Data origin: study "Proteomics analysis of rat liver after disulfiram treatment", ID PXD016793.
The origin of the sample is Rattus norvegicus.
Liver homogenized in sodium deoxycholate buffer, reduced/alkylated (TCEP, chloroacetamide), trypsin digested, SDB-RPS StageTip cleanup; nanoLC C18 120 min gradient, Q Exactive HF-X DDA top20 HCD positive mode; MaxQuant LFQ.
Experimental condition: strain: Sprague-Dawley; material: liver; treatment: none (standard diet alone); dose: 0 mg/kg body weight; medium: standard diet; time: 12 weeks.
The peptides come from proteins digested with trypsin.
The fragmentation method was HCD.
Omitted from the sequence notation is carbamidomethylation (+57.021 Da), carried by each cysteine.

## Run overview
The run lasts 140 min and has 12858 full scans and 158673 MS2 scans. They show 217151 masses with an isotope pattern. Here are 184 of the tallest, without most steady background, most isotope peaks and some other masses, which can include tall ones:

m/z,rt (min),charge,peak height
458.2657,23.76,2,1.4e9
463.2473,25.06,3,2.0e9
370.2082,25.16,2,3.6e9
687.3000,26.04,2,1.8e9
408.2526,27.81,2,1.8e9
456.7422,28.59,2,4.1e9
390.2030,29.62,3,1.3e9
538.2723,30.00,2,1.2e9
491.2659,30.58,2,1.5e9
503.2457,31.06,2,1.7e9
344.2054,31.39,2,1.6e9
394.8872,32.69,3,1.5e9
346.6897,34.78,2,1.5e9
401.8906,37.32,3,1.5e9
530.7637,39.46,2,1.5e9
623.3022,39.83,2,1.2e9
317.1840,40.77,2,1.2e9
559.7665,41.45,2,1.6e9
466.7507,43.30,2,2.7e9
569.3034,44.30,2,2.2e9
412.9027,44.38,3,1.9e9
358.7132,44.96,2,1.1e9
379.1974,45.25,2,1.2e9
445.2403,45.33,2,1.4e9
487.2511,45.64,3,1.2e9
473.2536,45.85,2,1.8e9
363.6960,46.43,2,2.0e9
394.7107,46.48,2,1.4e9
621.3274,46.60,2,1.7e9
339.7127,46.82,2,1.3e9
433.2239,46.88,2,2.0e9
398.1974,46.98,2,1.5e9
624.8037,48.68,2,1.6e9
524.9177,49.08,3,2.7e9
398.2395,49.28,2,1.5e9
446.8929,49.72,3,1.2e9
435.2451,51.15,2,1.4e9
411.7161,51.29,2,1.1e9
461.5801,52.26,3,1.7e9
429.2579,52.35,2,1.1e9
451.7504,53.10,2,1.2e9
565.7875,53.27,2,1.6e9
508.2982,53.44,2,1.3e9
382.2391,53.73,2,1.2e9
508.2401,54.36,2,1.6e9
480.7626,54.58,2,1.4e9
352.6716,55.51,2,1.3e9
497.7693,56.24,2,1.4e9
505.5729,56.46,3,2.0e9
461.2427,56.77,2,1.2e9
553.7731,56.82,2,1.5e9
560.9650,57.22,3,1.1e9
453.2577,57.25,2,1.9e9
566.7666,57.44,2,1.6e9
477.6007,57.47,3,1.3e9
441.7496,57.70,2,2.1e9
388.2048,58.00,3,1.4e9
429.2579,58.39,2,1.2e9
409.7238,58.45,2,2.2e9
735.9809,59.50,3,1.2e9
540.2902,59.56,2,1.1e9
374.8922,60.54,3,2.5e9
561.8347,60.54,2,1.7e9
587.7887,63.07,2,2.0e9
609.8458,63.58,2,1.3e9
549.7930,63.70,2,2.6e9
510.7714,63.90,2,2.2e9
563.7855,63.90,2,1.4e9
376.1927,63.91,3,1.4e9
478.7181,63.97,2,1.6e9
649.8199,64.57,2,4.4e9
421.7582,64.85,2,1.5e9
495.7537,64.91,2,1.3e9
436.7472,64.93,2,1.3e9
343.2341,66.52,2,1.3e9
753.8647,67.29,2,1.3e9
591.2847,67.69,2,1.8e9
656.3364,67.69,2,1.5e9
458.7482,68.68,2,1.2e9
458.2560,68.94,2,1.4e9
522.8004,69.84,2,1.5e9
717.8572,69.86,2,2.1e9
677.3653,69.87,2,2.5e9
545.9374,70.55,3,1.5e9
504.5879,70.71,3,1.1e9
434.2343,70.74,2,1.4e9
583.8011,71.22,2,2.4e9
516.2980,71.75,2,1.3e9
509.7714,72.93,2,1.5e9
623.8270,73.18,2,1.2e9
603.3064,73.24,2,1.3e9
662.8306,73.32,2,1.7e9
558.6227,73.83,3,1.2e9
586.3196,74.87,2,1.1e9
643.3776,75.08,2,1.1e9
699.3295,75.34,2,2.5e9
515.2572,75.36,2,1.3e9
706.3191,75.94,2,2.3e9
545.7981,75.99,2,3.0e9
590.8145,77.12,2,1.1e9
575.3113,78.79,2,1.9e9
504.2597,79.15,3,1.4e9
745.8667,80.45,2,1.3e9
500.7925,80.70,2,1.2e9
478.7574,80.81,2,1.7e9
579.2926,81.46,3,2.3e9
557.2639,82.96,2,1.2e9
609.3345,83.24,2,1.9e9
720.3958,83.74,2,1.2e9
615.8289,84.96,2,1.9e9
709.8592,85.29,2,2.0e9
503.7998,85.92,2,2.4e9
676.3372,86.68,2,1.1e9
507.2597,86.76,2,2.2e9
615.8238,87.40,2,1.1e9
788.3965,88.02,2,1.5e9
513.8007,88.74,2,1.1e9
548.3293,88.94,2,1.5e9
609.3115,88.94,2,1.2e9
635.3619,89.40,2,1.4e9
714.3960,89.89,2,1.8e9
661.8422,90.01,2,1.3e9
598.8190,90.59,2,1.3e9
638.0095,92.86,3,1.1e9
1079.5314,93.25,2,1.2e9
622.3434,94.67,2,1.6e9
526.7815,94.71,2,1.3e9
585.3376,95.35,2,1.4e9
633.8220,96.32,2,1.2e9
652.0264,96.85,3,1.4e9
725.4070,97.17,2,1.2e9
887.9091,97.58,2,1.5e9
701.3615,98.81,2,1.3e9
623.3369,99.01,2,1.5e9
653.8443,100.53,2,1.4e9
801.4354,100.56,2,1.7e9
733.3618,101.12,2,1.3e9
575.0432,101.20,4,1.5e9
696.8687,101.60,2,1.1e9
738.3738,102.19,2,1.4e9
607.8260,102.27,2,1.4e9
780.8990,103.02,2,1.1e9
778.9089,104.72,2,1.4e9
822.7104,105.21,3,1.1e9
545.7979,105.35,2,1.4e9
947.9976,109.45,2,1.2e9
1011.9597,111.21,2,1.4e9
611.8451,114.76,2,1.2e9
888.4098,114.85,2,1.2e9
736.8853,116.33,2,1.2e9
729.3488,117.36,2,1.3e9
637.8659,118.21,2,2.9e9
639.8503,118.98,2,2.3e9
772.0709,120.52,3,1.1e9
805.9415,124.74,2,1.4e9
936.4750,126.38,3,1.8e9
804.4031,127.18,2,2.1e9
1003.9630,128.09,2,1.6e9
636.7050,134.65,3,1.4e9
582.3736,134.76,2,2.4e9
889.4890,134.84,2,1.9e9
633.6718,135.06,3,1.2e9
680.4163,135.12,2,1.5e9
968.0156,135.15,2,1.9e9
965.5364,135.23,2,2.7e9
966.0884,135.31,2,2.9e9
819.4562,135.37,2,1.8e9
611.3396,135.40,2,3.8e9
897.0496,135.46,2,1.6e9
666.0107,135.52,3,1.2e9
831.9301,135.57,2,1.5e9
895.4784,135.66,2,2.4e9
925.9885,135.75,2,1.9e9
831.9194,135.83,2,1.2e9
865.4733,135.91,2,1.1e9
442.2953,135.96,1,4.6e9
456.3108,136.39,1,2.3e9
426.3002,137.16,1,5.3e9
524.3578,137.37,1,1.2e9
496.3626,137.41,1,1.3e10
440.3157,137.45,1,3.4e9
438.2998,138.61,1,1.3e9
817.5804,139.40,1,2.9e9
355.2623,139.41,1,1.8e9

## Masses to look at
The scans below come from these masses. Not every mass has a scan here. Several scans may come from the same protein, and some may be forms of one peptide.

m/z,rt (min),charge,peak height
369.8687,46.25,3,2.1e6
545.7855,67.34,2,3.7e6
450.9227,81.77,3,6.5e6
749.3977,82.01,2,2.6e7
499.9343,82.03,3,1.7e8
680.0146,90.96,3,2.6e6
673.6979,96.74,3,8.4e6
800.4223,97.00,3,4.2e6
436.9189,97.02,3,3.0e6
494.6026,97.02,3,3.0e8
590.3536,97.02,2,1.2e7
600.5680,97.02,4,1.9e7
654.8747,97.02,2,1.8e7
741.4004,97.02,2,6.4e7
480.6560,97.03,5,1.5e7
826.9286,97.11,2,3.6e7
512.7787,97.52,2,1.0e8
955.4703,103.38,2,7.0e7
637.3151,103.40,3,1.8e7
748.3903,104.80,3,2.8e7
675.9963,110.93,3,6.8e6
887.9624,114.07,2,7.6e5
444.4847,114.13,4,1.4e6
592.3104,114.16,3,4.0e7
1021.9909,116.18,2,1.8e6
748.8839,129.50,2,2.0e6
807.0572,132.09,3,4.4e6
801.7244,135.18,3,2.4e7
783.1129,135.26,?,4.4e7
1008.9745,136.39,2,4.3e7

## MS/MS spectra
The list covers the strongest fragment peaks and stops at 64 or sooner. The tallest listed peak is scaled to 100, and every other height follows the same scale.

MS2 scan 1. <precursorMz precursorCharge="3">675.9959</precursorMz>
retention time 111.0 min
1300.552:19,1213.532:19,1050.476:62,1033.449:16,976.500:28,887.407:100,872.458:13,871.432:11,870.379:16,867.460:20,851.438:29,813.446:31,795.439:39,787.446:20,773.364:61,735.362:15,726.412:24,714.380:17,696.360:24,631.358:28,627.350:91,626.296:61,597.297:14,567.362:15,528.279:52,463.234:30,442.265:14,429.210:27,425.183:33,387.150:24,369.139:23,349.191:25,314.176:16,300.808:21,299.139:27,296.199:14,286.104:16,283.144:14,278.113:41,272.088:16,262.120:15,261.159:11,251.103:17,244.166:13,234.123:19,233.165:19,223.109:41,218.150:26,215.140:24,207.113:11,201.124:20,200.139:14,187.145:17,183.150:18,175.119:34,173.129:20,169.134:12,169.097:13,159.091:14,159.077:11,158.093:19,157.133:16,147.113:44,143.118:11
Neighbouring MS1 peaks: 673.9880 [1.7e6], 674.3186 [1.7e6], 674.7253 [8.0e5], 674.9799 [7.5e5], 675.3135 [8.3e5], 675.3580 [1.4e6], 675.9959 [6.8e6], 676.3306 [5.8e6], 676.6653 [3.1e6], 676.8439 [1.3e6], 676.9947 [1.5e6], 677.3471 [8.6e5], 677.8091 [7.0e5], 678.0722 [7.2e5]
Rank 1: NAKDVVVSYYNFYNMAK 0.99
Protein: Sulfotransferase 1A1 (Sult1a1, P17988)
Fragment annotation:
y1: 147.113
y2: 218.150
y3: 349.191
y4: 463.234
y5: 626.296
y6: 773.364
y7: 887.407
y8: 1050.476
y9: 1213.532
y10: 1300.552
b3: 314.176
b4: 429.210
b5: 528.279
b6: 627.350
b7: 726.412
b8: 813.446
b9: 976.500
y2-H2O: 200.139
y2-NH3: 201.124
y7-NH3: 870.379
y8-NH3: 1033.449
b8-H2O: 795.439
a2: 158.093
internal-SY-CO: 223.109
internal-NF-CO: 234.123
internal-SY: 251.103
internal-NF: 262.120
internal-YN: 278.113
internal-YNF: 425.183
internal-KDVV: 442.265

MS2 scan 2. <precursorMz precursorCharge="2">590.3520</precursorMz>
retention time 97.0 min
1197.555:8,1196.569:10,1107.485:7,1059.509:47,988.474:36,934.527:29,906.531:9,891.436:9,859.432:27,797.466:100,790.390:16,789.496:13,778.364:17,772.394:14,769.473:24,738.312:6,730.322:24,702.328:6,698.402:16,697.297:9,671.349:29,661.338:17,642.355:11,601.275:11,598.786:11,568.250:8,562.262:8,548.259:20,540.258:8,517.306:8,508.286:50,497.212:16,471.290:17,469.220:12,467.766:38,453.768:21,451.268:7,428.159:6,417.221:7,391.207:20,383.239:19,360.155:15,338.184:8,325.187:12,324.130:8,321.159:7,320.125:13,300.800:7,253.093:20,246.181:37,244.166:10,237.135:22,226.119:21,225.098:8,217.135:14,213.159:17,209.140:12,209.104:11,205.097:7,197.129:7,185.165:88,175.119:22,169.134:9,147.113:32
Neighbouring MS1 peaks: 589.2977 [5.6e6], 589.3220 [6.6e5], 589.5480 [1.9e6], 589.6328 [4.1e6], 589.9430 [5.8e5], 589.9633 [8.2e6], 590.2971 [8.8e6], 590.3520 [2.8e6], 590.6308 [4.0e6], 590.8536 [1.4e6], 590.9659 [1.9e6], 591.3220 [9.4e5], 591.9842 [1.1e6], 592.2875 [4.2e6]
Rank 1: FSRPPLVHVK 0.98
Protein: Sulfotransferase 1A1 (Sult1a1, P17988)
Fragment annotation:
y1: 147.113
y2: 246.181
y3: 383.239
y7: 789.496
b3: 391.207
b6: 698.402
b7: 797.466
b8: 934.527
b8 2+: 467.766
b9 2+: 517.306
a7: 769.473
a8: 906.531

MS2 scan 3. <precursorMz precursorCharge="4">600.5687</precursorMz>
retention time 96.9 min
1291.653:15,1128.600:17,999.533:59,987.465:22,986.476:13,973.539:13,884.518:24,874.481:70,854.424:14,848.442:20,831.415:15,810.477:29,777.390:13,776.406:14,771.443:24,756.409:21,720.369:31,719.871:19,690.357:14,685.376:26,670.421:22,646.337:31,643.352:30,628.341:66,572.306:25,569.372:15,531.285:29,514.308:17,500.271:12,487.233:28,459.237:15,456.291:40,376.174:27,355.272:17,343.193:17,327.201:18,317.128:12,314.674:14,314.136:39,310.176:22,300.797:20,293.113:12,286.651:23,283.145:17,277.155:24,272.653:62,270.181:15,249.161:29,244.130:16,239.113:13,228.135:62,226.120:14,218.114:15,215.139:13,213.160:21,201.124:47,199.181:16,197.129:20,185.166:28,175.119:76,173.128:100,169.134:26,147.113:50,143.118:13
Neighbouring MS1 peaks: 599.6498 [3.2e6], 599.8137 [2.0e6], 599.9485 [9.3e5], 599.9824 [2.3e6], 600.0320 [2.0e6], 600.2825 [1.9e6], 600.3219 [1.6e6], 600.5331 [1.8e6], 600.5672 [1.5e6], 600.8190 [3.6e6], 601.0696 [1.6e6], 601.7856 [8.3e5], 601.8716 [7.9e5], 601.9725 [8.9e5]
Rank 1: HTHPVLYLFYEDIKENPKR 0.99
Protein: Sulfotransferase 1A1 (Sult1a1, P17988)
Fragment annotation:
y1: 175.119
y4: 514.308
y5: 643.352
y6: 771.443
y7: 884.518
y9: 1128.600
y10: 1291.653
y10 2+: 646.337
y11 2+: 719.871
y12 2+: 776.406
y13 3+: 572.306
b2: 239.113
b3: 376.174
b5 2+: 286.651
b6: 685.376
b6 2+: 343.193
b7: 848.442
y11 2+ isotope: 720.369

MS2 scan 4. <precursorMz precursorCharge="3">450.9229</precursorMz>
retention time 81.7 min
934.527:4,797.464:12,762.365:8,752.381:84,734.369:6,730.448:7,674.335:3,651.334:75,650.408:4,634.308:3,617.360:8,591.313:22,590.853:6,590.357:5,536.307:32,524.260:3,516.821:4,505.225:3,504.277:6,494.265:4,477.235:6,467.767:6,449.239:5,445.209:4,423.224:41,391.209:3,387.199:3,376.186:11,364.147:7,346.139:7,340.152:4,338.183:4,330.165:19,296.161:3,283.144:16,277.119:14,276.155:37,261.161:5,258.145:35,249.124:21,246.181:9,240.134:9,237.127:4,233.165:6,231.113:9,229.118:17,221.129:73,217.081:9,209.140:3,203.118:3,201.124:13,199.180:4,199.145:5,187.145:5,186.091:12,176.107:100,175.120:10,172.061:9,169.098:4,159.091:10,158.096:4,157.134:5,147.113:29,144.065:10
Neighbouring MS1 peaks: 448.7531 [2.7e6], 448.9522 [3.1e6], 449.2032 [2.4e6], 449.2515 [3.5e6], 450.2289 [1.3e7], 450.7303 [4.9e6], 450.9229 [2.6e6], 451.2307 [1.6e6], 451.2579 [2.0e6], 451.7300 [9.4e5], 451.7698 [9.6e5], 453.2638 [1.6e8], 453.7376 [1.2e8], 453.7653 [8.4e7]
Rank 1: (ac)-EFSRPPLVHVK 0.90
Protein: Sulfotransferase 1A1 (Sult1a1, P17988)
Fragment annotation:
y1: 147.113
y2: 246.181
y9 2+: 516.821
y10 2+: 590.357
b1: 172.061
b5 2+: 330.165
a1: 144.065
y10 2+ isotope: 590.853
Looks chimeric with: FTDLFEK (2+), giving b2 249.124, y2 276.155, y3 423.224, b4 477.235, y4 536.307, y5 651.334, y6 752.381

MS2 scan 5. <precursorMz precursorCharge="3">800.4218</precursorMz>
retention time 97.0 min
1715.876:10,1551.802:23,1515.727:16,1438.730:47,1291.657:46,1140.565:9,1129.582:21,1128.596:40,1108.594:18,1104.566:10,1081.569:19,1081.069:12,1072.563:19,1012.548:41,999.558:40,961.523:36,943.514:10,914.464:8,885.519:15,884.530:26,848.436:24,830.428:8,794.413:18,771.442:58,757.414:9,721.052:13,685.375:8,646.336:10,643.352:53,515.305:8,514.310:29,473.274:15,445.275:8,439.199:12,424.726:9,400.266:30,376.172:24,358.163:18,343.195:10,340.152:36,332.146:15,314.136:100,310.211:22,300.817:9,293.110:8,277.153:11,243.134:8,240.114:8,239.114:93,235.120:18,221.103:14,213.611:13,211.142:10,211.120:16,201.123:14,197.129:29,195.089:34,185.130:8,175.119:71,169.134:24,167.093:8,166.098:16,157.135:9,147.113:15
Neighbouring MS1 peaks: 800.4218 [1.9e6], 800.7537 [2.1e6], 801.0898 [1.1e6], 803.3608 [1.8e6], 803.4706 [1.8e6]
The same neutral mass as scan 3, at another charge and at about the same time. Shared peaks include that scan's y1, y4, y5, y6, y7, y9, y10 and y10 2+.
Rank 1: HTHPVLYLFYEDIKENPKR 0.99
Protein: Sulfotransferase 1A1 (Sult1a1, P17988)
Fragment annotation:
y1: 175.119
y3: 400.266
y4: 514.310
y5: 643.352
y6: 771.442
y7: 884.530
y8: 999.558
y9: 1128.596
y10: 1291.657
y10 2+: 646.336
y11: 1438.730
y12: 1551.802
y16 2+: 1012.548
y17 2+: 1081.069
y17 3+: 721.052
b2: 239.114
b3: 376.172
b6: 685.375
b6 2+: 343.195
b7: 848.436
b7 2+: 424.726
b8: 961.523
b9: 1108.594
b12: 1515.727
y17-NH3 2+: 1072.563
b2-H2O: 221.103
b3-H2O: 358.163
b7-H2O: 830.428
b8-H2O: 943.514
b18-NH3 2+: 1104.566
a2: 211.120
precursor-H2O 3+: 794.413
internal-PV-CO: 169.134
internal-PV: 197.129
internal-HP: 235.120
internal-LY: 277.153
internal-PVL: 310.211
internal-PVLY: 473.274
y17 2+ isotope: 1081.569

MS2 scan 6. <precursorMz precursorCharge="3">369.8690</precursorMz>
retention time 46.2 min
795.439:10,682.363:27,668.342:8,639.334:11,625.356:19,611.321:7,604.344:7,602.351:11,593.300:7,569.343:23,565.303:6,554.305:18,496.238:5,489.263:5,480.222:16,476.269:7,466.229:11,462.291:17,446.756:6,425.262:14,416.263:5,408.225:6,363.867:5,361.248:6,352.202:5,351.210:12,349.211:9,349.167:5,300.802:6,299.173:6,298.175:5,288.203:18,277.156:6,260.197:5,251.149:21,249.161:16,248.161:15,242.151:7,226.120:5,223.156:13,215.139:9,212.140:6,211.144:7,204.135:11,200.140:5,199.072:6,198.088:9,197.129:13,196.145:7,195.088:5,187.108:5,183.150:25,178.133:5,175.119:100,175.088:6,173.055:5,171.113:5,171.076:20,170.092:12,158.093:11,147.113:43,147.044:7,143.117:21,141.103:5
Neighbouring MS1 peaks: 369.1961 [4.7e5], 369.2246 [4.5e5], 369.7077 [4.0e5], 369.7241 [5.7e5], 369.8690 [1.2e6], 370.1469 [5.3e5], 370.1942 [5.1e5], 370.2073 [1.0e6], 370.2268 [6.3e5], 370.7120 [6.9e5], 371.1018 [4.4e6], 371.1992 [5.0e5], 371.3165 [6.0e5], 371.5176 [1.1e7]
Rank 1: QSPLQEHLR 0.99
Protein: COMM domain containing 4 (Commd4, A0A8I5ZSV2)
Fragment annotation:
y1: 175.119
y2: 288.203
y3: 425.262
y4: 554.305
y5: 682.363
y7 2+: 446.756
y1-NH3: 158.093
b2-H2O: 198.088
b2-NH3: 199.072
b4-H2O: 408.225
precursor-H2O 3+: 363.867
internal-SPL: 298.175

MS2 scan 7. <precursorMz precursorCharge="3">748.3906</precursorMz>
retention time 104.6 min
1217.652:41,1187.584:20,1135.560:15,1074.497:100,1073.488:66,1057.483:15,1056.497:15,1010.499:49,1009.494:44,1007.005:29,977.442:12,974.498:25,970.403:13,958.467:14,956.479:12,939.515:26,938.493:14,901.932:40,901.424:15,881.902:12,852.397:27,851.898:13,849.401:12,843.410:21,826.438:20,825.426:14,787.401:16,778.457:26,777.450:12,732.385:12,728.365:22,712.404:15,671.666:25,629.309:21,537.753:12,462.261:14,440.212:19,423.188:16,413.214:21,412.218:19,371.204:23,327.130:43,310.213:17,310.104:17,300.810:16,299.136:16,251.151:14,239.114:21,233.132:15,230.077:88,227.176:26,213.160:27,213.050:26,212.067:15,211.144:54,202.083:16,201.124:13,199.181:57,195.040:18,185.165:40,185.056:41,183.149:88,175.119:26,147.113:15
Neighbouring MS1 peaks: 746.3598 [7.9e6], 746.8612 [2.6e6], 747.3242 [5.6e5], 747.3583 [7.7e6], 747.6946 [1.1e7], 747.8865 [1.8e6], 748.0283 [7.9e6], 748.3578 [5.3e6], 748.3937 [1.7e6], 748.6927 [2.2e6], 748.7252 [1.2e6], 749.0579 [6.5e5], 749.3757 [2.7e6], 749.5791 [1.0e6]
Rank 1: HTHPVLYLFYEDIKENPK 0.45 / NFSVNLYKVTGQFPWSSLR 0.05
More than one sequence is compatible with the scan.
Protein: Sulfotransferase 1A1 (Sult1a1, P17988), if the peptide is right
Fragment annotation under the best match:
y1: 147.113
y9: 1135.560
b2: 239.114
y7-NH3: 826.438
Looks chimeric with: DNPLVNYTHLPTEIM(ox)DHSK (3+), giving b2 230.077, b3 327.130, y3 371.204, b4 440.212, y9 1073.488

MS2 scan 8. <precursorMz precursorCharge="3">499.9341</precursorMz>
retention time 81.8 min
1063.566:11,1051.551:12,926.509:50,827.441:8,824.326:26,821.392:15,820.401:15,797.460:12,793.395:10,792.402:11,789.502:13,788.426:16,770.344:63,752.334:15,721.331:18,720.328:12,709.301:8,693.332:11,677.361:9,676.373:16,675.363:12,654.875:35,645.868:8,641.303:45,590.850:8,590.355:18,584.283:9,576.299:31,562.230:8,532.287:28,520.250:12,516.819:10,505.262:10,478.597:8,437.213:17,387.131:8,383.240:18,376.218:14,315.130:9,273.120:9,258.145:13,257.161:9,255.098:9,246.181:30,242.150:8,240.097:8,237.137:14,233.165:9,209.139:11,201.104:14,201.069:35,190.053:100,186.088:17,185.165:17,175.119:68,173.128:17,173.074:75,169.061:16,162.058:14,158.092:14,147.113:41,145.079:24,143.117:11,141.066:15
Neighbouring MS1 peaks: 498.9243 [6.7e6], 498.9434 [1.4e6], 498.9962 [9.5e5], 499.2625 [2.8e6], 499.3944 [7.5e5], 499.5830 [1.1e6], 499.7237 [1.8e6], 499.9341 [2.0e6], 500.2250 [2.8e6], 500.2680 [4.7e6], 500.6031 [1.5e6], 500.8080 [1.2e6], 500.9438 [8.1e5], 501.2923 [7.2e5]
Against scan 4, this peptide measures about 147.03 Da heavier. Recurring here: scan 4's y1, y2, y9 2+ and y10 2+.
Rank 1: (ac)-M(ox)EFSRPPLVHVK 0.99
Protein: Sulfotransferase 1A1 (Sult1a1, P17988)
Fragment annotation:
y1: 147.113
y2: 246.181
y3: 383.240
y7: 789.502
y9 2+: 516.819
y10 2+: 590.355
y11 2+: 654.875
b1: 190.053
b5: 709.301
y11-H2O 2+: 645.868
b2-CH4SO: 255.098
b9-CH4SO: 1051.551
a1: 162.058
internal-EFSR: 520.250

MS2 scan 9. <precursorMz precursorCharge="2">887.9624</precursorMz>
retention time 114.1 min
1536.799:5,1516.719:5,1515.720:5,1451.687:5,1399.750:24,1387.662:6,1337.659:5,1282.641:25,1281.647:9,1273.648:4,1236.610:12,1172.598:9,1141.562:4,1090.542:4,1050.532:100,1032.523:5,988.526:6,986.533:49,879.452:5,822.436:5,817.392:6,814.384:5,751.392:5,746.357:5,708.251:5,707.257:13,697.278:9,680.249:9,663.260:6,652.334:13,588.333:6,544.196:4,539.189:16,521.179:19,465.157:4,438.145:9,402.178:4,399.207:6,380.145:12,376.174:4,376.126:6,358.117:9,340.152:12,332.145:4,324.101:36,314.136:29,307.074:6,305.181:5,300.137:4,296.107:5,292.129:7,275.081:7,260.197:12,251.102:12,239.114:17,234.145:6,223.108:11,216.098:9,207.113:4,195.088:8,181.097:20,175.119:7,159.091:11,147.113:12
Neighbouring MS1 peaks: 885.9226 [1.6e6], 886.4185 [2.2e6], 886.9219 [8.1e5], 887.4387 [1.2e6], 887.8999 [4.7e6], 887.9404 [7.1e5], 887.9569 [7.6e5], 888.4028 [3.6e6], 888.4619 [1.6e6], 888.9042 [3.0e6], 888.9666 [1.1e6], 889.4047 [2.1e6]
Against scan 5, the neutral mass is about 624.33 Da lighter. Shared peaks include scan 5's b2, b3 and b12. Shifted by that mass: scan 5's y6 to 147.113 (y1 here), y7 to 260.197 (y2 here).
Rank 1: HTHPVLYLFYEDIK 0.90
Protein: Sulfotransferase 1A1 (Sult1a1, P17988)
Fragment annotation:
y1: 147.113
y2: 260.197
y8: 1090.542
y11: 1399.750
y12: 1536.799
b2: 239.114
b3: 376.174
b12: 1515.720
precursor-NH3 2+: 879.452
b12 isotope: 1516.719
Looks chimeric with: YCNTWPMAVSM(ox)LASK (2+), giving y2 234.145, y3 305.181, b2 324.101, b3 438.145, b4 539.189, y6 652.334, y8 822.436, y10 1050.532, y11 1236.610, y12 1337.659

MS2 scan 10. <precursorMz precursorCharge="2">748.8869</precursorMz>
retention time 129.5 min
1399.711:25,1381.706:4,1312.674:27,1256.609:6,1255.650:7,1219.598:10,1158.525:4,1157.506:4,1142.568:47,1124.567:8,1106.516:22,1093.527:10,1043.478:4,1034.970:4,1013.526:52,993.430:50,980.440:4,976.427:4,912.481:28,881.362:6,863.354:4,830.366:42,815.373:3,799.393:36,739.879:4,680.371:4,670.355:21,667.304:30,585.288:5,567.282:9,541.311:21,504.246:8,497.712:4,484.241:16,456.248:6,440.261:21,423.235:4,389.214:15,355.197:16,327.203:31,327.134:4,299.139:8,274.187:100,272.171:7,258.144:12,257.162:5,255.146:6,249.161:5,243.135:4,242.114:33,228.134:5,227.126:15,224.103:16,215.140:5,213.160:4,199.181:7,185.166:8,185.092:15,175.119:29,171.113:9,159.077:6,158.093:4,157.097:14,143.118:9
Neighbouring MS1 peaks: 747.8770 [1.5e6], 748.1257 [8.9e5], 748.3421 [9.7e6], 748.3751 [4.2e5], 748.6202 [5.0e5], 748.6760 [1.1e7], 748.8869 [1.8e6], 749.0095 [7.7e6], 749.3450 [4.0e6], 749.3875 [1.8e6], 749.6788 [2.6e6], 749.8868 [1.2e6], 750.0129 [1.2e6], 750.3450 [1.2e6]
Rank 1: PSGLETLEETPAPR 0.99
Protein: Sulfotransferase 1A1 (Sult1a1, P17988)
Fragment annotation:
y1: 175.119
y2: 272.171
y4: 440.261
y5: 541.311
y6: 670.355
y7: 799.393
y8: 912.481
y9: 1013.526
y10: 1142.568
y11: 1255.650
y12: 1312.674
y13: 1399.711
b2: 185.092
b3: 242.114
b4: 355.197
b5: 484.241
b6: 585.288
y1-NH3: 158.093
y2-NH3: 255.146
y4-NH3: 423.235
y10-H2O: 1124.567
y13-H2O: 1381.706
b3-H2O: 224.103
b6-H2O: 567.282
a2: 157.097
a4: 327.203
a5: 456.248
precursor-H2O 2+: 739.879
internal-GL-CO: 143.118
internal-GL: 171.113
internal-TL: 215.140
internal-LE: 243.135
internal-SGL: 258.144

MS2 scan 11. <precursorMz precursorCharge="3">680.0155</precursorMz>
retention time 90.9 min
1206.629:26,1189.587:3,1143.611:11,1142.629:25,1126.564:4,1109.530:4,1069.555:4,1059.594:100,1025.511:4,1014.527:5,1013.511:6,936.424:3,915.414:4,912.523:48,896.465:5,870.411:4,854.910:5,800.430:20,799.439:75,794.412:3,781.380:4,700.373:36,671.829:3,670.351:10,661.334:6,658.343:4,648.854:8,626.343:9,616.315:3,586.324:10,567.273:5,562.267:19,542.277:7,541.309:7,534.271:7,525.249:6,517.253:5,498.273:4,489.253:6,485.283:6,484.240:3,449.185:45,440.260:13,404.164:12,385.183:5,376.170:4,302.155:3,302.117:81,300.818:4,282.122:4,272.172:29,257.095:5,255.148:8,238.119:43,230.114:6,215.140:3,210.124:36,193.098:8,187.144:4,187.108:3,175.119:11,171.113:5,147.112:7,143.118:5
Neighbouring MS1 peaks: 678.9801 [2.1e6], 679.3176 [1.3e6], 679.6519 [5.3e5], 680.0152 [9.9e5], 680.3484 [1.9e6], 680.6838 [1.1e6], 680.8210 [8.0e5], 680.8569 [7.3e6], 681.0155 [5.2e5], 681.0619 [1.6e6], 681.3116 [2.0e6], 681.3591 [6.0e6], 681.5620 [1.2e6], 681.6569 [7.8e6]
Against scan 10, the neutral mass is about 541.27 Da heavier. The peaks in common include scan 10's y1, y2, y4, y5, y6 and y9. Moved by the same mass: that scan's b4 to 896.465 (b9 here), b5 to 1025.511 (b10 here), b6 to 1126.564 (b11 here).
Rank 1: KCPGVPSGLETLEETPAPR 0.90
Protein: Sulfotransferase 1A1 (Sult1a1, P17988)
Fragment annotation:
y1: 175.119
y2: 272.172
y4: 440.260
y5: 541.309
y6: 670.351
y9: 1013.511
b5: 542.277
b9: 896.465
b10: 1025.511
b11: 1126.564
y2-NH3: 255.148
y7-H2O: 781.380
b5-NH3: 525.249
b11-NH3: 1109.530

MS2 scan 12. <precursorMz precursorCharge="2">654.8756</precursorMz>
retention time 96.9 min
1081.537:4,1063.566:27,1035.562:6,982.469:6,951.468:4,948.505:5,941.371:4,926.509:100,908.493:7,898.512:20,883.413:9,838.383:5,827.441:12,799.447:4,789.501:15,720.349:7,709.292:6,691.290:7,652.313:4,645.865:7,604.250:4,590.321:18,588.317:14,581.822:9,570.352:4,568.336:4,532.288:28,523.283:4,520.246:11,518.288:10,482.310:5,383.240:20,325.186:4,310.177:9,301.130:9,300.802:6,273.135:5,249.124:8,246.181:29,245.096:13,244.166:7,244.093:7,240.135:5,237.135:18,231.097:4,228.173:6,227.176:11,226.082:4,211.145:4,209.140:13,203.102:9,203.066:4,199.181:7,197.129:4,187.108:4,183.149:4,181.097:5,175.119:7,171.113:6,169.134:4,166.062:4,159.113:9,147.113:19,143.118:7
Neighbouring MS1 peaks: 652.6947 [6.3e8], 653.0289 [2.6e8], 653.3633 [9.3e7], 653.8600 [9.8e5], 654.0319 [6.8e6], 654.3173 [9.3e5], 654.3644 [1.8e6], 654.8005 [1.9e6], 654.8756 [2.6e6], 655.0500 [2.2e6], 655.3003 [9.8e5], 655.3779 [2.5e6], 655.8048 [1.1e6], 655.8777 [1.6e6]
Against scan 2, this peptide measures about 129.05 Da heavier. The two peak together, so the shorter may have broken off the longer in the ion source. The peaks in common include scan 2's y1, y2, y3 and y7. Moved by the same mass, divided by the ion's charge: scan 2's b3 to 520.246 (b4 here), b6 to 827.441 (b7 here), b7 to 926.509 (b8 here), b8 to 1063.566 (b9 here), b8 2+ to 532.288 (b9 2+ here).
Rank 1: EFSRPPLVHVK 0.99
Protein: Sulfotransferase 1A1 (Sult1a1, P17988)
Fragment annotation:
y1: 147.113
y2: 246.181
y3: 383.240
y4: 482.310
y7: 789.501
b4: 520.246
b7: 827.441
b8: 926.509
b9: 1063.566
b9 2+: 532.288
b10 2+: 581.822
y2-H2O: 228.173
b8-H2O: 908.493
b9-H2O 2+: 523.283
a2: 249.124
a7: 799.447
a8: 898.512
precursor-H2O 2+: 645.865
internal-PL-CO: 183.149
internal-VH-CO: 209.140
internal-PL: 211.145
internal-VH: 237.135

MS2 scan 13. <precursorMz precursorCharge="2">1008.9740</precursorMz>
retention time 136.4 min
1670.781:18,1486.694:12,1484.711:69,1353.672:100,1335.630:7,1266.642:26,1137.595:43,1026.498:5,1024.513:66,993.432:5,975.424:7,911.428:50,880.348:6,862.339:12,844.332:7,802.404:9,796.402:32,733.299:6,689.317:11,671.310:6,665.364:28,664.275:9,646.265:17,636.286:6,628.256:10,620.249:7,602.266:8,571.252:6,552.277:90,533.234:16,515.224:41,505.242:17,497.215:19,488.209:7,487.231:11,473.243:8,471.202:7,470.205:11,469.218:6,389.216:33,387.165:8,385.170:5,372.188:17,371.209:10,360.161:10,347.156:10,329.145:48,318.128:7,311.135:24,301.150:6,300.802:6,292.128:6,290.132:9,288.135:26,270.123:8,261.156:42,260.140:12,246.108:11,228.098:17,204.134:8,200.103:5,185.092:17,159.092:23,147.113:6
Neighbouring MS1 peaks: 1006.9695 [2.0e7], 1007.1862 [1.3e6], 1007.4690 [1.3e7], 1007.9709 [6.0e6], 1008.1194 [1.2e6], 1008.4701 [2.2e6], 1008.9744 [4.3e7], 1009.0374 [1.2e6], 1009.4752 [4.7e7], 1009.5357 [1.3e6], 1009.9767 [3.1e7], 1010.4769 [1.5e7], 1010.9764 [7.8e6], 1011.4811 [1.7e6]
Rank 1: SGTTWMSEILDMIYQGGK 0.99
Protein: Sulfotransferase 1A1 (Sult1a1, P17988)
Fragment annotation:
y1: 147.113
y2: 204.134
y3: 261.156
y4: 389.216
y5: 552.277
y6: 665.364
y7: 796.402
y8: 911.428
y9: 1024.513
y10: 1137.595
y11: 1266.642
y12: 1353.672
y13: 1484.711
y14: 1670.781
b3: 246.108
b4: 347.156
b5: 533.234
b6: 664.275
b8: 880.348
b9: 993.432
y4-NH3: 372.188
b3-H2O: 228.098
b4-H2O: 329.145
b5-H2O: 515.224
b6-H2O: 646.265
b7-H2O: 733.299
b8-H2O: 862.339
b9-H2O: 975.424
a5: 505.242
internal-TW-CO: 260.140
internal-TW-H2O: 270.123
internal-TW: 288.135
internal-WM-CO: 290.132
internal-YQ: 292.128
internal-WM: 318.128
internal-LDM: 360.161
internal-ILDM: 473.243
immonium W: 159.092

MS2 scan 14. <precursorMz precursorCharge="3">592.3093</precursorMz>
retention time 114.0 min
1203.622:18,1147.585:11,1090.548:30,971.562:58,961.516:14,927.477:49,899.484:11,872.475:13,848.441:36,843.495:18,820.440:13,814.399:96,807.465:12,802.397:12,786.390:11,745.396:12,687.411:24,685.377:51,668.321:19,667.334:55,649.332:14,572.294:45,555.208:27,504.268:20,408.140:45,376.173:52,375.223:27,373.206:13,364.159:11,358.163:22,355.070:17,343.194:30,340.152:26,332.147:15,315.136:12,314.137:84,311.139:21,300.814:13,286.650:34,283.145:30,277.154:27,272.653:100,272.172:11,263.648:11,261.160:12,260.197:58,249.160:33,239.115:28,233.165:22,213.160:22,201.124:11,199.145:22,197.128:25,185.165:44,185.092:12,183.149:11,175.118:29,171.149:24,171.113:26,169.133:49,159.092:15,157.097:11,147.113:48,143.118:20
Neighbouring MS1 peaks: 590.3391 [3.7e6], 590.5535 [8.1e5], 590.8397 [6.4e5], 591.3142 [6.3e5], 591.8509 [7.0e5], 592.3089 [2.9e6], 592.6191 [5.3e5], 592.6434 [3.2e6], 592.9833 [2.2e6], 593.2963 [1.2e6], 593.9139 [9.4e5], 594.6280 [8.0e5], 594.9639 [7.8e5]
The same neutral mass as scan 9, in a different charge state and at about the same time. Shared peaks include scan 9's b2, b3, y1, y2 and y8.
Rank 1: HTHPVLYLFYEDIK 0.99
Protein: Sulfotransferase 1A1 (Sult1a1, P17988)
Fragment annotation:
y1: 147.113
y2: 260.197
y3: 375.223
y4: 504.268
y5: 667.334
y6: 814.399
y7: 927.477
y8: 1090.548
y9: 1203.622
b2: 239.115
b3: 376.173
b5: 572.294
b5 2+: 286.650
b6: 685.377
b6 2+: 343.194
b7: 848.441
b8: 961.516
b3-H2O: 358.163
internal-YED: 408.140
internal-FYED: 555.208

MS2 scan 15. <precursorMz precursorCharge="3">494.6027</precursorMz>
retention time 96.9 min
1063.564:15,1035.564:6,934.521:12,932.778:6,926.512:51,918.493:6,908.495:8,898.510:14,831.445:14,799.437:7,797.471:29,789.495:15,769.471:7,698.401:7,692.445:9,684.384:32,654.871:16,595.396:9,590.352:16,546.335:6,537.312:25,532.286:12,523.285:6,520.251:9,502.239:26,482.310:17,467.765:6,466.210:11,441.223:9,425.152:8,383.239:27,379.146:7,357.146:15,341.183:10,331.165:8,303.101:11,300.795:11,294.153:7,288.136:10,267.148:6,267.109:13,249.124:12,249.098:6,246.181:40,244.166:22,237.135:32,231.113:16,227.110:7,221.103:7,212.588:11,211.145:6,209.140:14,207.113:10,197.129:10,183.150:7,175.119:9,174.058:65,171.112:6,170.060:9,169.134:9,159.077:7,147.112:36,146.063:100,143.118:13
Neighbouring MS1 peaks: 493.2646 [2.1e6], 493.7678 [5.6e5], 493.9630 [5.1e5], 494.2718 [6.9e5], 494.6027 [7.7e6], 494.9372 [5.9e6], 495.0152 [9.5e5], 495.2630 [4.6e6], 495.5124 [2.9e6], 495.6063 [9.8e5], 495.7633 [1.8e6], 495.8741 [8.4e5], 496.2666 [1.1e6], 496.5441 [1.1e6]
Compared with scan 8, this peptide measures about 15.99 Da lighter. The peaks in common include that scan's y1, y2, y3, y7, y10 2+ and y11 2+. Shifted by that mass: that scan's b1 to 174.058.
Rank 1: (ac)-MEFSRPPLVHVK 0.99
Protein: Sulfotransferase 1A1 (Sult1a1, P17988)
Fragment annotation:
y1: 147.112
y2: 246.181
y3: 383.239
y4: 482.310
y5: 595.396
y6: 692.445
y7: 789.495
y10 2+: 590.352
y11 2+: 654.871
b1: 174.058
b2: 303.101
a1: 146.063
internal-EFSR: 520.251

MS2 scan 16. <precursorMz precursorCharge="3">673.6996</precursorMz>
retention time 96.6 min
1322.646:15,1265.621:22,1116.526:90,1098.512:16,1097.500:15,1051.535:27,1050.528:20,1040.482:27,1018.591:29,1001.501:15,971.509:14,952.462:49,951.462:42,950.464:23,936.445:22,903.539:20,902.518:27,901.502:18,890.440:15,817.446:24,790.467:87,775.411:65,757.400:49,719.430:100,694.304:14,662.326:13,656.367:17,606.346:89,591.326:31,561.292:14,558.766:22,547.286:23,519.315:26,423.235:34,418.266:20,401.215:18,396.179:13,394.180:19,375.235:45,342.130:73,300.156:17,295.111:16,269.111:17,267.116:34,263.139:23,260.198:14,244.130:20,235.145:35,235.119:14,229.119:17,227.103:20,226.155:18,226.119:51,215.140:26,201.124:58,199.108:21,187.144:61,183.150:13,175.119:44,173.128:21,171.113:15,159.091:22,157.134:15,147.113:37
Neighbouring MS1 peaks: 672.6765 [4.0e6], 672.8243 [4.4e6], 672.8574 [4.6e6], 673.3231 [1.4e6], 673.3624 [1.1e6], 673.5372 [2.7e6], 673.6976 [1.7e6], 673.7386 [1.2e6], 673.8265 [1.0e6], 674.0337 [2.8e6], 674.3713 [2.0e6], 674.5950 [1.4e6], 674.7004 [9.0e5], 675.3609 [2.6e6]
Rank 1: LTAHPAPSPEDLALSTGTIK 0.99
Protein: Murinoglobulin-2 (Mug2, Q6IE52)
Fragment annotation:
y1: 147.113
y2: 260.198
y4: 418.266
y5: 519.315
y6: 606.346
y7: 719.430
y8: 790.467
b2: 215.140
b4: 423.235
b6: 591.326
b8: 775.411
b10: 1001.501
b11: 1116.526
b11 2+: 558.766
y4-NH3 2+: 201.124
b8-H2O: 757.400
b11-H2O: 1098.512
a2: 187.144
internal-PE-CO: 199.108
internal-PE: 227.103
internal-DL: 229.119
internal-HP: 235.119
internal-DLA: 300.156
internal-PED: 342.130

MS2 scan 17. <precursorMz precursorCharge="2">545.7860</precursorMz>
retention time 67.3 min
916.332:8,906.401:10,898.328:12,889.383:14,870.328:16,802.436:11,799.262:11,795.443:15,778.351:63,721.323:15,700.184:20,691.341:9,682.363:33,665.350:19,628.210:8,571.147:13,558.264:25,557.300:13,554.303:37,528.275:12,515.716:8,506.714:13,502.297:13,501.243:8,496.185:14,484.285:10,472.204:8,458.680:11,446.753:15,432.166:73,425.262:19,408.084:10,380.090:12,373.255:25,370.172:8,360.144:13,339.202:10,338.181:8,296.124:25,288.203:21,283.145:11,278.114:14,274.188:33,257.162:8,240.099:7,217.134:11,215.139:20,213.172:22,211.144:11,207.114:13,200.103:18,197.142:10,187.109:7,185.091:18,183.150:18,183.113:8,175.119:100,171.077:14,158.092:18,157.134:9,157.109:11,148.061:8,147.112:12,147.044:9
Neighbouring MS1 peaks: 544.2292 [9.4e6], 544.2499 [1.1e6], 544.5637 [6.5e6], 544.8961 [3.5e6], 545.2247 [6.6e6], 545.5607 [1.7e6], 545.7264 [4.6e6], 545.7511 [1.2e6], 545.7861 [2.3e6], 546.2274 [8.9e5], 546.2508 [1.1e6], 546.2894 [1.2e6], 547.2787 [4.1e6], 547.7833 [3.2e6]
Compared with scan 6, the neutral mass is about 17.03 Da lighter. The peaks in common include scan 6's y1, y2, y3, y4, y5 and y7 2+.
Rank 1: (pyro)-QSPLQEHLR 0.99
Protein: COMM domain containing 4 (Commd4, A0A8I5ZSV2)
Fragment annotation:
y1: 175.119
y2: 288.203
y3: 425.262
y4: 554.303
y5: 682.363
y6: 795.443
y7 2+: 446.753
b3: 296.124
y1-H2O: 157.109
y1-NH3: 158.092
b3-H2O: 278.114
a2: 171.077
internal-PLQ: 339.202

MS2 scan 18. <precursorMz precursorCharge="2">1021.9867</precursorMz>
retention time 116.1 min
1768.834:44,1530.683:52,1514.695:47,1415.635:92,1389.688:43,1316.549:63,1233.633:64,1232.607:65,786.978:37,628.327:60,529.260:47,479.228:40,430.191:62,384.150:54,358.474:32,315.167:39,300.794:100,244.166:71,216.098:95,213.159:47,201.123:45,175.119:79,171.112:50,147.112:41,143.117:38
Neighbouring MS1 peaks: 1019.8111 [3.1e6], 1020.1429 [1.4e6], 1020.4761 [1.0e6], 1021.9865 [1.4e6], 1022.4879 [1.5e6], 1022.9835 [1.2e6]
Rank 1: N(deam)AKDVVVSYYNFYNM(ox)AK 0.85
Protein: Sulfotransferase 1A1 (Sult1a1, P17988)
Fragment annotation:
y1: 147.112
y4: 479.228
y10: 1316.549
y11: 1415.635
y12: 1514.695
b3: 315.167
b4: 430.191
b5: 529.260
b6: 628.327
y2-NH3: 201.123

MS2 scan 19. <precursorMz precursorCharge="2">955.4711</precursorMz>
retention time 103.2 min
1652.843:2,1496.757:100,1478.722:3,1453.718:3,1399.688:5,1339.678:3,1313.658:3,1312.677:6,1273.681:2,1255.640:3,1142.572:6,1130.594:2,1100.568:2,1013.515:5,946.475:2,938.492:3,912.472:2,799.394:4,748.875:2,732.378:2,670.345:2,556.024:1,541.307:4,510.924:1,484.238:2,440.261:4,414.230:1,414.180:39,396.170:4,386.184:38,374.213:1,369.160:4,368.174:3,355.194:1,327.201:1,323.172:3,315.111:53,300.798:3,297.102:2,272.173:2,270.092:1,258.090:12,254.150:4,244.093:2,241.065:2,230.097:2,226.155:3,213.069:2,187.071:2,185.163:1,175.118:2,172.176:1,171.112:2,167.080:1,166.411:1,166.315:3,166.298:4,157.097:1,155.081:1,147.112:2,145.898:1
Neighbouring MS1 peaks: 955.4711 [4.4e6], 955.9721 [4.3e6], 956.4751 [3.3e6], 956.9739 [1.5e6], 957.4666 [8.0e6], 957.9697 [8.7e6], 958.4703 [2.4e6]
Relative to scan 11, the neutral mass is about 128.10 Da lighter. Recurring here: scan 11's y1, y2, y4, y5, y6 and y9. Moved by the same mass: scan 11's b5 to 414.180 (b4 here).
Rank 1: CPGVPSGLETLEETPAPR 0.99
Protein: Sulfotransferase 1A1 (Sult1a1, P17988)
Fragment annotation:
y1: 175.118
y2: 272.173
y4: 440.261
y5: 541.307
y6: 670.345
y7: 799.394
y8: 912.472
y9: 1013.515
y10: 1142.572
y11: 1255.640
y12: 1312.677
y13: 1399.688
y14: 1496.757
y14 2+: 748.875
y16: 1652.843
b2: 258.090
b3: 315.111
b4: 414.180
y14-H2O: 1478.722
b3-H2O: 297.102
b4-H2O: 396.170
a2: 230.097
a4: 386.184
precursor-H2O 2+: 946.475
internal-PG: 155.081
internal-GV: 157.097
internal-GL: 171.112
internal-PGV: 254.150
internal-PSGL: 355.194
internal-PSGLE: 484.238

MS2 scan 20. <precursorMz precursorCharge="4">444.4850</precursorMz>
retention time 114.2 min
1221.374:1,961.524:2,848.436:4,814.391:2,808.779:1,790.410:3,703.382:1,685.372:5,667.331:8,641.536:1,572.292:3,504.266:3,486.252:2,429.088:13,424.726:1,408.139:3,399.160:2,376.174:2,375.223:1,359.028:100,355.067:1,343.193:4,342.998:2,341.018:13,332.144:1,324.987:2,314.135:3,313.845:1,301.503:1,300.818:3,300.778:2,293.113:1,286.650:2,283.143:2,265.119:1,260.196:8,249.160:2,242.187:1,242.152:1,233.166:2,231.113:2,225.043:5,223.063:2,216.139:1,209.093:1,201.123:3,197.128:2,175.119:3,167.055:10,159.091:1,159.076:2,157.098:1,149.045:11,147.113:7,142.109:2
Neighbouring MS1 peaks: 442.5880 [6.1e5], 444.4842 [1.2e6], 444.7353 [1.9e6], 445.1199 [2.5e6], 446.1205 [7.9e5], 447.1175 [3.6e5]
Same neutral mass as scan 9, at another charge and at about the same time. Shared peaks include scan 9's b3, y1 and y2.
Rank 1: HTHPVLYLFYEDIK 0.99
Protein: Sulfotransferase 1A1 (Sult1a1, P17988)
Fragment annotation:
y1: 147.113
y2: 260.196
y3: 375.223
y4: 504.266
y5: 667.331
y6: 814.391
b3: 376.174
b5: 572.292
b5 2+: 286.650
b6: 685.372
b6 2+: 343.193
b7: 848.436
b7 2+: 424.726
b8: 961.524
y2-H2O: 242.187
y4-H2O: 486.252
internal-YED: 408.139

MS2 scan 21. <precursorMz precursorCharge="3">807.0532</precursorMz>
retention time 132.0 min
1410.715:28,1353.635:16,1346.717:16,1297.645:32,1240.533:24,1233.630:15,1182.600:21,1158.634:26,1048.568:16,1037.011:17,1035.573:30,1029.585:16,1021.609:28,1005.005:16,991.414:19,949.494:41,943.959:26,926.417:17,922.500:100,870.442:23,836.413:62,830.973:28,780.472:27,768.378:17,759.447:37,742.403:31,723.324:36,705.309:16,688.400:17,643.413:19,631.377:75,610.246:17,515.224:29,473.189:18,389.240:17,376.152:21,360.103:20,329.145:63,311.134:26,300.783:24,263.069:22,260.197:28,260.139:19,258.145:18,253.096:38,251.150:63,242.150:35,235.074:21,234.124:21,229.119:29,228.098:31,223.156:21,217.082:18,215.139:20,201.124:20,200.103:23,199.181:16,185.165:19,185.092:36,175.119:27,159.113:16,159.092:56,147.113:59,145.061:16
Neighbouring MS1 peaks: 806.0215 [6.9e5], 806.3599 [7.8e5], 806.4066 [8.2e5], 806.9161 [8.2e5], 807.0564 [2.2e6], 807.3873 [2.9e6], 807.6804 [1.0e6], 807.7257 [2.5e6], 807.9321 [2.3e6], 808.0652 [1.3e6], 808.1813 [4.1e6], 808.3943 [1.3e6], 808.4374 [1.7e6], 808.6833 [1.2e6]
Rank 1: SGTTWM(ox)SEILDM(ox)IYQGGKLEK 0.99
Protein: Sulfotransferase 1A1 (Sult1a1, P17988)
Fragment annotation:
y1: 147.113
y3: 389.240
y6: 631.377
y7: 759.447
y8: 922.500
y9: 1035.573
y10: 1182.600
y11: 1297.645
y12: 1410.715
y15 2+: 870.442
y16 2+: 943.959
y17 2+: 1037.011
b2: 145.061
y2-H2O: 258.145
y7-NH3: 742.403
y17-CH4SO 2+: 1005.005
b3-H2O: 228.098
b4-H2O: 329.145
b5-H2O: 515.224
b9-H2O: 991.414
internal-LD-CO: 201.124
internal-SE: 217.082
internal-LD: 229.119
internal-M(ox)S: 235.074
internal-DM(ox): 263.069
internal-LDM(ox): 376.152
immonium W: 159.092
Looks chimeric with: LHDEDLLLVEGM(ox)SVPKDEAVGALHLIQAAK (4+), giving b2 251.150, b5 610.246, y6 643.413, y7 780.472, b7 836.413, b8 949.494, y10 1021.609, b9 1048.568

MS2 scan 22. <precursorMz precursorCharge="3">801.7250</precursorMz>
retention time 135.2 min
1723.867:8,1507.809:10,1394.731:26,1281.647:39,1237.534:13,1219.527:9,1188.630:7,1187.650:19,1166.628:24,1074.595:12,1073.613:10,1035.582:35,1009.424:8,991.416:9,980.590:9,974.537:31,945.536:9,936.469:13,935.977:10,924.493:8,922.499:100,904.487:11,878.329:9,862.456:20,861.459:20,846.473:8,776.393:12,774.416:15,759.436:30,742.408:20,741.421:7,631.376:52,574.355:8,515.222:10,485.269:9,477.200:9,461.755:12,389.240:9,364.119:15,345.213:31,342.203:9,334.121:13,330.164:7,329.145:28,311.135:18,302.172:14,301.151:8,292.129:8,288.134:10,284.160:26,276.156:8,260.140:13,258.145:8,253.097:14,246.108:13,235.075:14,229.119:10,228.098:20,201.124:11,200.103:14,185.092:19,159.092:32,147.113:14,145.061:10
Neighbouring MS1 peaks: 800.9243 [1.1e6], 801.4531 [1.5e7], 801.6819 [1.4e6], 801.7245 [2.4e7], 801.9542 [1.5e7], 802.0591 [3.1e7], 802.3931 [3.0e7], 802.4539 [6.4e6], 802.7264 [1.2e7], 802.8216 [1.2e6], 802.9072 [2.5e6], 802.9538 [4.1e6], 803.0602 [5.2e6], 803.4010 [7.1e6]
Relative to scan 21, this peptide measures about 15.98 Da lighter. The peaks in common include that scan's b2, y1, y3, y6, y7, y8 and y9. Shifted by that mass, divided by the ion's charge: that scan's y10 to 1166.628, y11 to 1281.647, y12 to 1394.731, y15 2+ to 862.456, y16 2+ to 935.977.
Rank 1: SGTTWM(ox)SEILDMIYQGGKLEK 0.99
Protein: Sulfotransferase 1A1 (Sult1a1, P17988)
Fragment annotation:
y1: 147.113
y2: 276.156
y3: 389.240
y5: 574.355
y6: 631.376
y7: 759.436
y8: 922.499
y8 2+: 461.755
y9: 1035.582
y10: 1166.628
y11: 1281.647
y12: 1394.731
y13: 1507.809
y15 2+: 862.456
y16 2+: 935.977
b2: 145.061
b3: 246.108
b9: 1009.424
b11: 1237.534
y2-H2O: 258.145
y7-H2O: 741.421
y7-NH3: 742.408
y8-H2O: 904.487
b3-H2O: 228.098
b4-H2O: 329.145
b5-H2O: 515.222
b8-H2O: 878.329
b9-H2O: 991.416
b11-H2O: 1219.527
internal-LD-CO: 201.124
internal-LD: 229.119
internal-M(ox)S: 235.075
internal-TW-CO: 260.140
internal-TW: 288.134
internal-YQ: 292.129
internal-SEI: 330.164
internal-WM(ox): 334.121
internal-ILD: 342.203
internal-M(ox)SE: 364.119
internal-M(ox)SEI: 477.200
immonium W: 159.092

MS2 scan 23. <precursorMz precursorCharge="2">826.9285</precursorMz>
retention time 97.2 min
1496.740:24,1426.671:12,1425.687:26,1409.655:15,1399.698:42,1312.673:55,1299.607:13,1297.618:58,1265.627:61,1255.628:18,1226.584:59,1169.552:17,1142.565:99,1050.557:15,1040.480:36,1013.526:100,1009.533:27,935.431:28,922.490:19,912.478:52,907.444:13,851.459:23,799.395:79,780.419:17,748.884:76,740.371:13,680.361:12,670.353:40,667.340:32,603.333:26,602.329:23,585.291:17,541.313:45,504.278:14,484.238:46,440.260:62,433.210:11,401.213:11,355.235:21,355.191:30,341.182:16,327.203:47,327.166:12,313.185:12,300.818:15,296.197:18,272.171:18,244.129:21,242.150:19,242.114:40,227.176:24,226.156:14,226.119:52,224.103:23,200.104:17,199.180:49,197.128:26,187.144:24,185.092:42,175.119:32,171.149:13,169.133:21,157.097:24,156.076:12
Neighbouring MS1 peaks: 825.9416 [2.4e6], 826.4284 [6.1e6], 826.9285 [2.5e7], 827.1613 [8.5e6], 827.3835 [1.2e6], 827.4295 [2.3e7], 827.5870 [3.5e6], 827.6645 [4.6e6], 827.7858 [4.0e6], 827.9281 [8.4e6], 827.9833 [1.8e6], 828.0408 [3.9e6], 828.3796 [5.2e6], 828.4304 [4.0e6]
Relative to scan 10, the neutral mass is about 156.08 Da heavier. The peaks in common include that scan's y5, y6, y7, y8, y9, y10, y12 and y13. Shifted by that mass: that scan's b2 to 341.182 (b4 here).
Rank 1: GVPSGLETLEETPAPR 0.99
Protein: Sulfotransferase 1A1 (Sult1a1, P17988)
Fragment annotation:
y1: 175.119
y2: 272.171
y4: 440.260
y5: 541.313
y6: 670.353
y7: 799.395
y8: 912.478
y9: 1013.526
y10: 1142.565
y12: 1312.673
y13: 1399.698
y14: 1496.740
y14 2+: 748.884
b2: 157.097
b4: 341.182
y14-NH3 2+: 740.371
a3: 226.156
a4: 313.185
internal-VP-CO: 169.133
internal-PS: 185.092
internal-VP: 197.128
internal-PSG-H2O: 224.103
internal-PSG: 242.114
internal-PSGLE: 484.238
internal-PSGLET: 585.291

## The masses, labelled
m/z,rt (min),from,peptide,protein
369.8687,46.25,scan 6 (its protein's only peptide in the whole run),QSPLQEHLR,Commd4 (rests on one peptide)
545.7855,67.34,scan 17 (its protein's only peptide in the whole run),(pyro)-QSPLQEHLR,Commd4 (rests on one peptide)
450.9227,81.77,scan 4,(ac)-EFSRPPLVHVK,Sult1a1
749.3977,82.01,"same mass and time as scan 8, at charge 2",(ac)-M(ox)EFSRPPLVHVK,Sult1a1
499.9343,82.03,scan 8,(ac)-M(ox)EFSRPPLVHVK,Sult1a1
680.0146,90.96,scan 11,KCPGVPSGLETLEETPAPR,Sult1a1
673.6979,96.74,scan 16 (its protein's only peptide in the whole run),LTAHPAPSPEDLALSTGTIK,Mug2 (rests on one peptide)
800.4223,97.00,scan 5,HTHPVLYLFYEDIKENPKR,Sult1a1
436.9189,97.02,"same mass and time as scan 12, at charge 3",EFSRPPLVHVK,Sult1a1
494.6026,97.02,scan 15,(ac)-MEFSRPPLVHVK,Sult1a1
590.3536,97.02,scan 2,FSRPPLVHVK,Sult1a1
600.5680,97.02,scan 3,HTHPVLYLFYEDIKENPKR,Sult1a1
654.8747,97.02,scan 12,EFSRPPLVHVK,Sult1a1
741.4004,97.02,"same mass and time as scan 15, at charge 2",(ac)-MEFSRPPLVHVK,Sult1a1
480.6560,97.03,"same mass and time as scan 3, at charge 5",HTHPVLYLFYEDIKENPKR,Sult1a1
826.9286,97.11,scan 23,GVPSGLETLEETPAPR,Sult1a1
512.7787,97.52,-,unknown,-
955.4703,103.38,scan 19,CPGVPSGLETLEETPAPR,Sult1a1
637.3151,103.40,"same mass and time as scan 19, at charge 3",CPGVPSGLETLEETPAPR,Sult1a1
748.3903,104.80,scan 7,HTHPVLYLFYEDIKENPK (only a guess),"Sult1a1, if the peptide is right"
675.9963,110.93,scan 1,NAKDVVVSYYNFYNMAK,Sult1a1
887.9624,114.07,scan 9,HTHPVLYLFYEDIK,Sult1a1
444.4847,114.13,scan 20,HTHPVLYLFYEDIK,Sult1a1
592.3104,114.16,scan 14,HTHPVLYLFYEDIK,Sult1a1
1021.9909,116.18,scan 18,N(deam)AKDVVVSYYNFYNM(ox)AK,Sult1a1
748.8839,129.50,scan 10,PSGLETLEETPAPR,Sult1a1
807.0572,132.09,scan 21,SGTTWM(ox)SEILDM(ox)IYQGGKLEK,Sult1a1
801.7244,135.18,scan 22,SGTTWM(ox)SEILDMIYQGGKLEK,Sult1a1
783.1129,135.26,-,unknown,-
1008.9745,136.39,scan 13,SGTTWMSEILDMIYQGGK,Sult1a1

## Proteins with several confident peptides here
- Scans 1, 2, 3, 4, 5, 8, 9, 10, 11, 12, 13, 14, 15, 18, 19, 20, 21, 22 and 23: 12 peptides of Sulfotransferase 1A1 (Sult1a1, P17988). These scans cover residues 1-12, 45-65, 81-99, 127-143 and 180-198 of its 291 residues. Scan 7 may belong here too.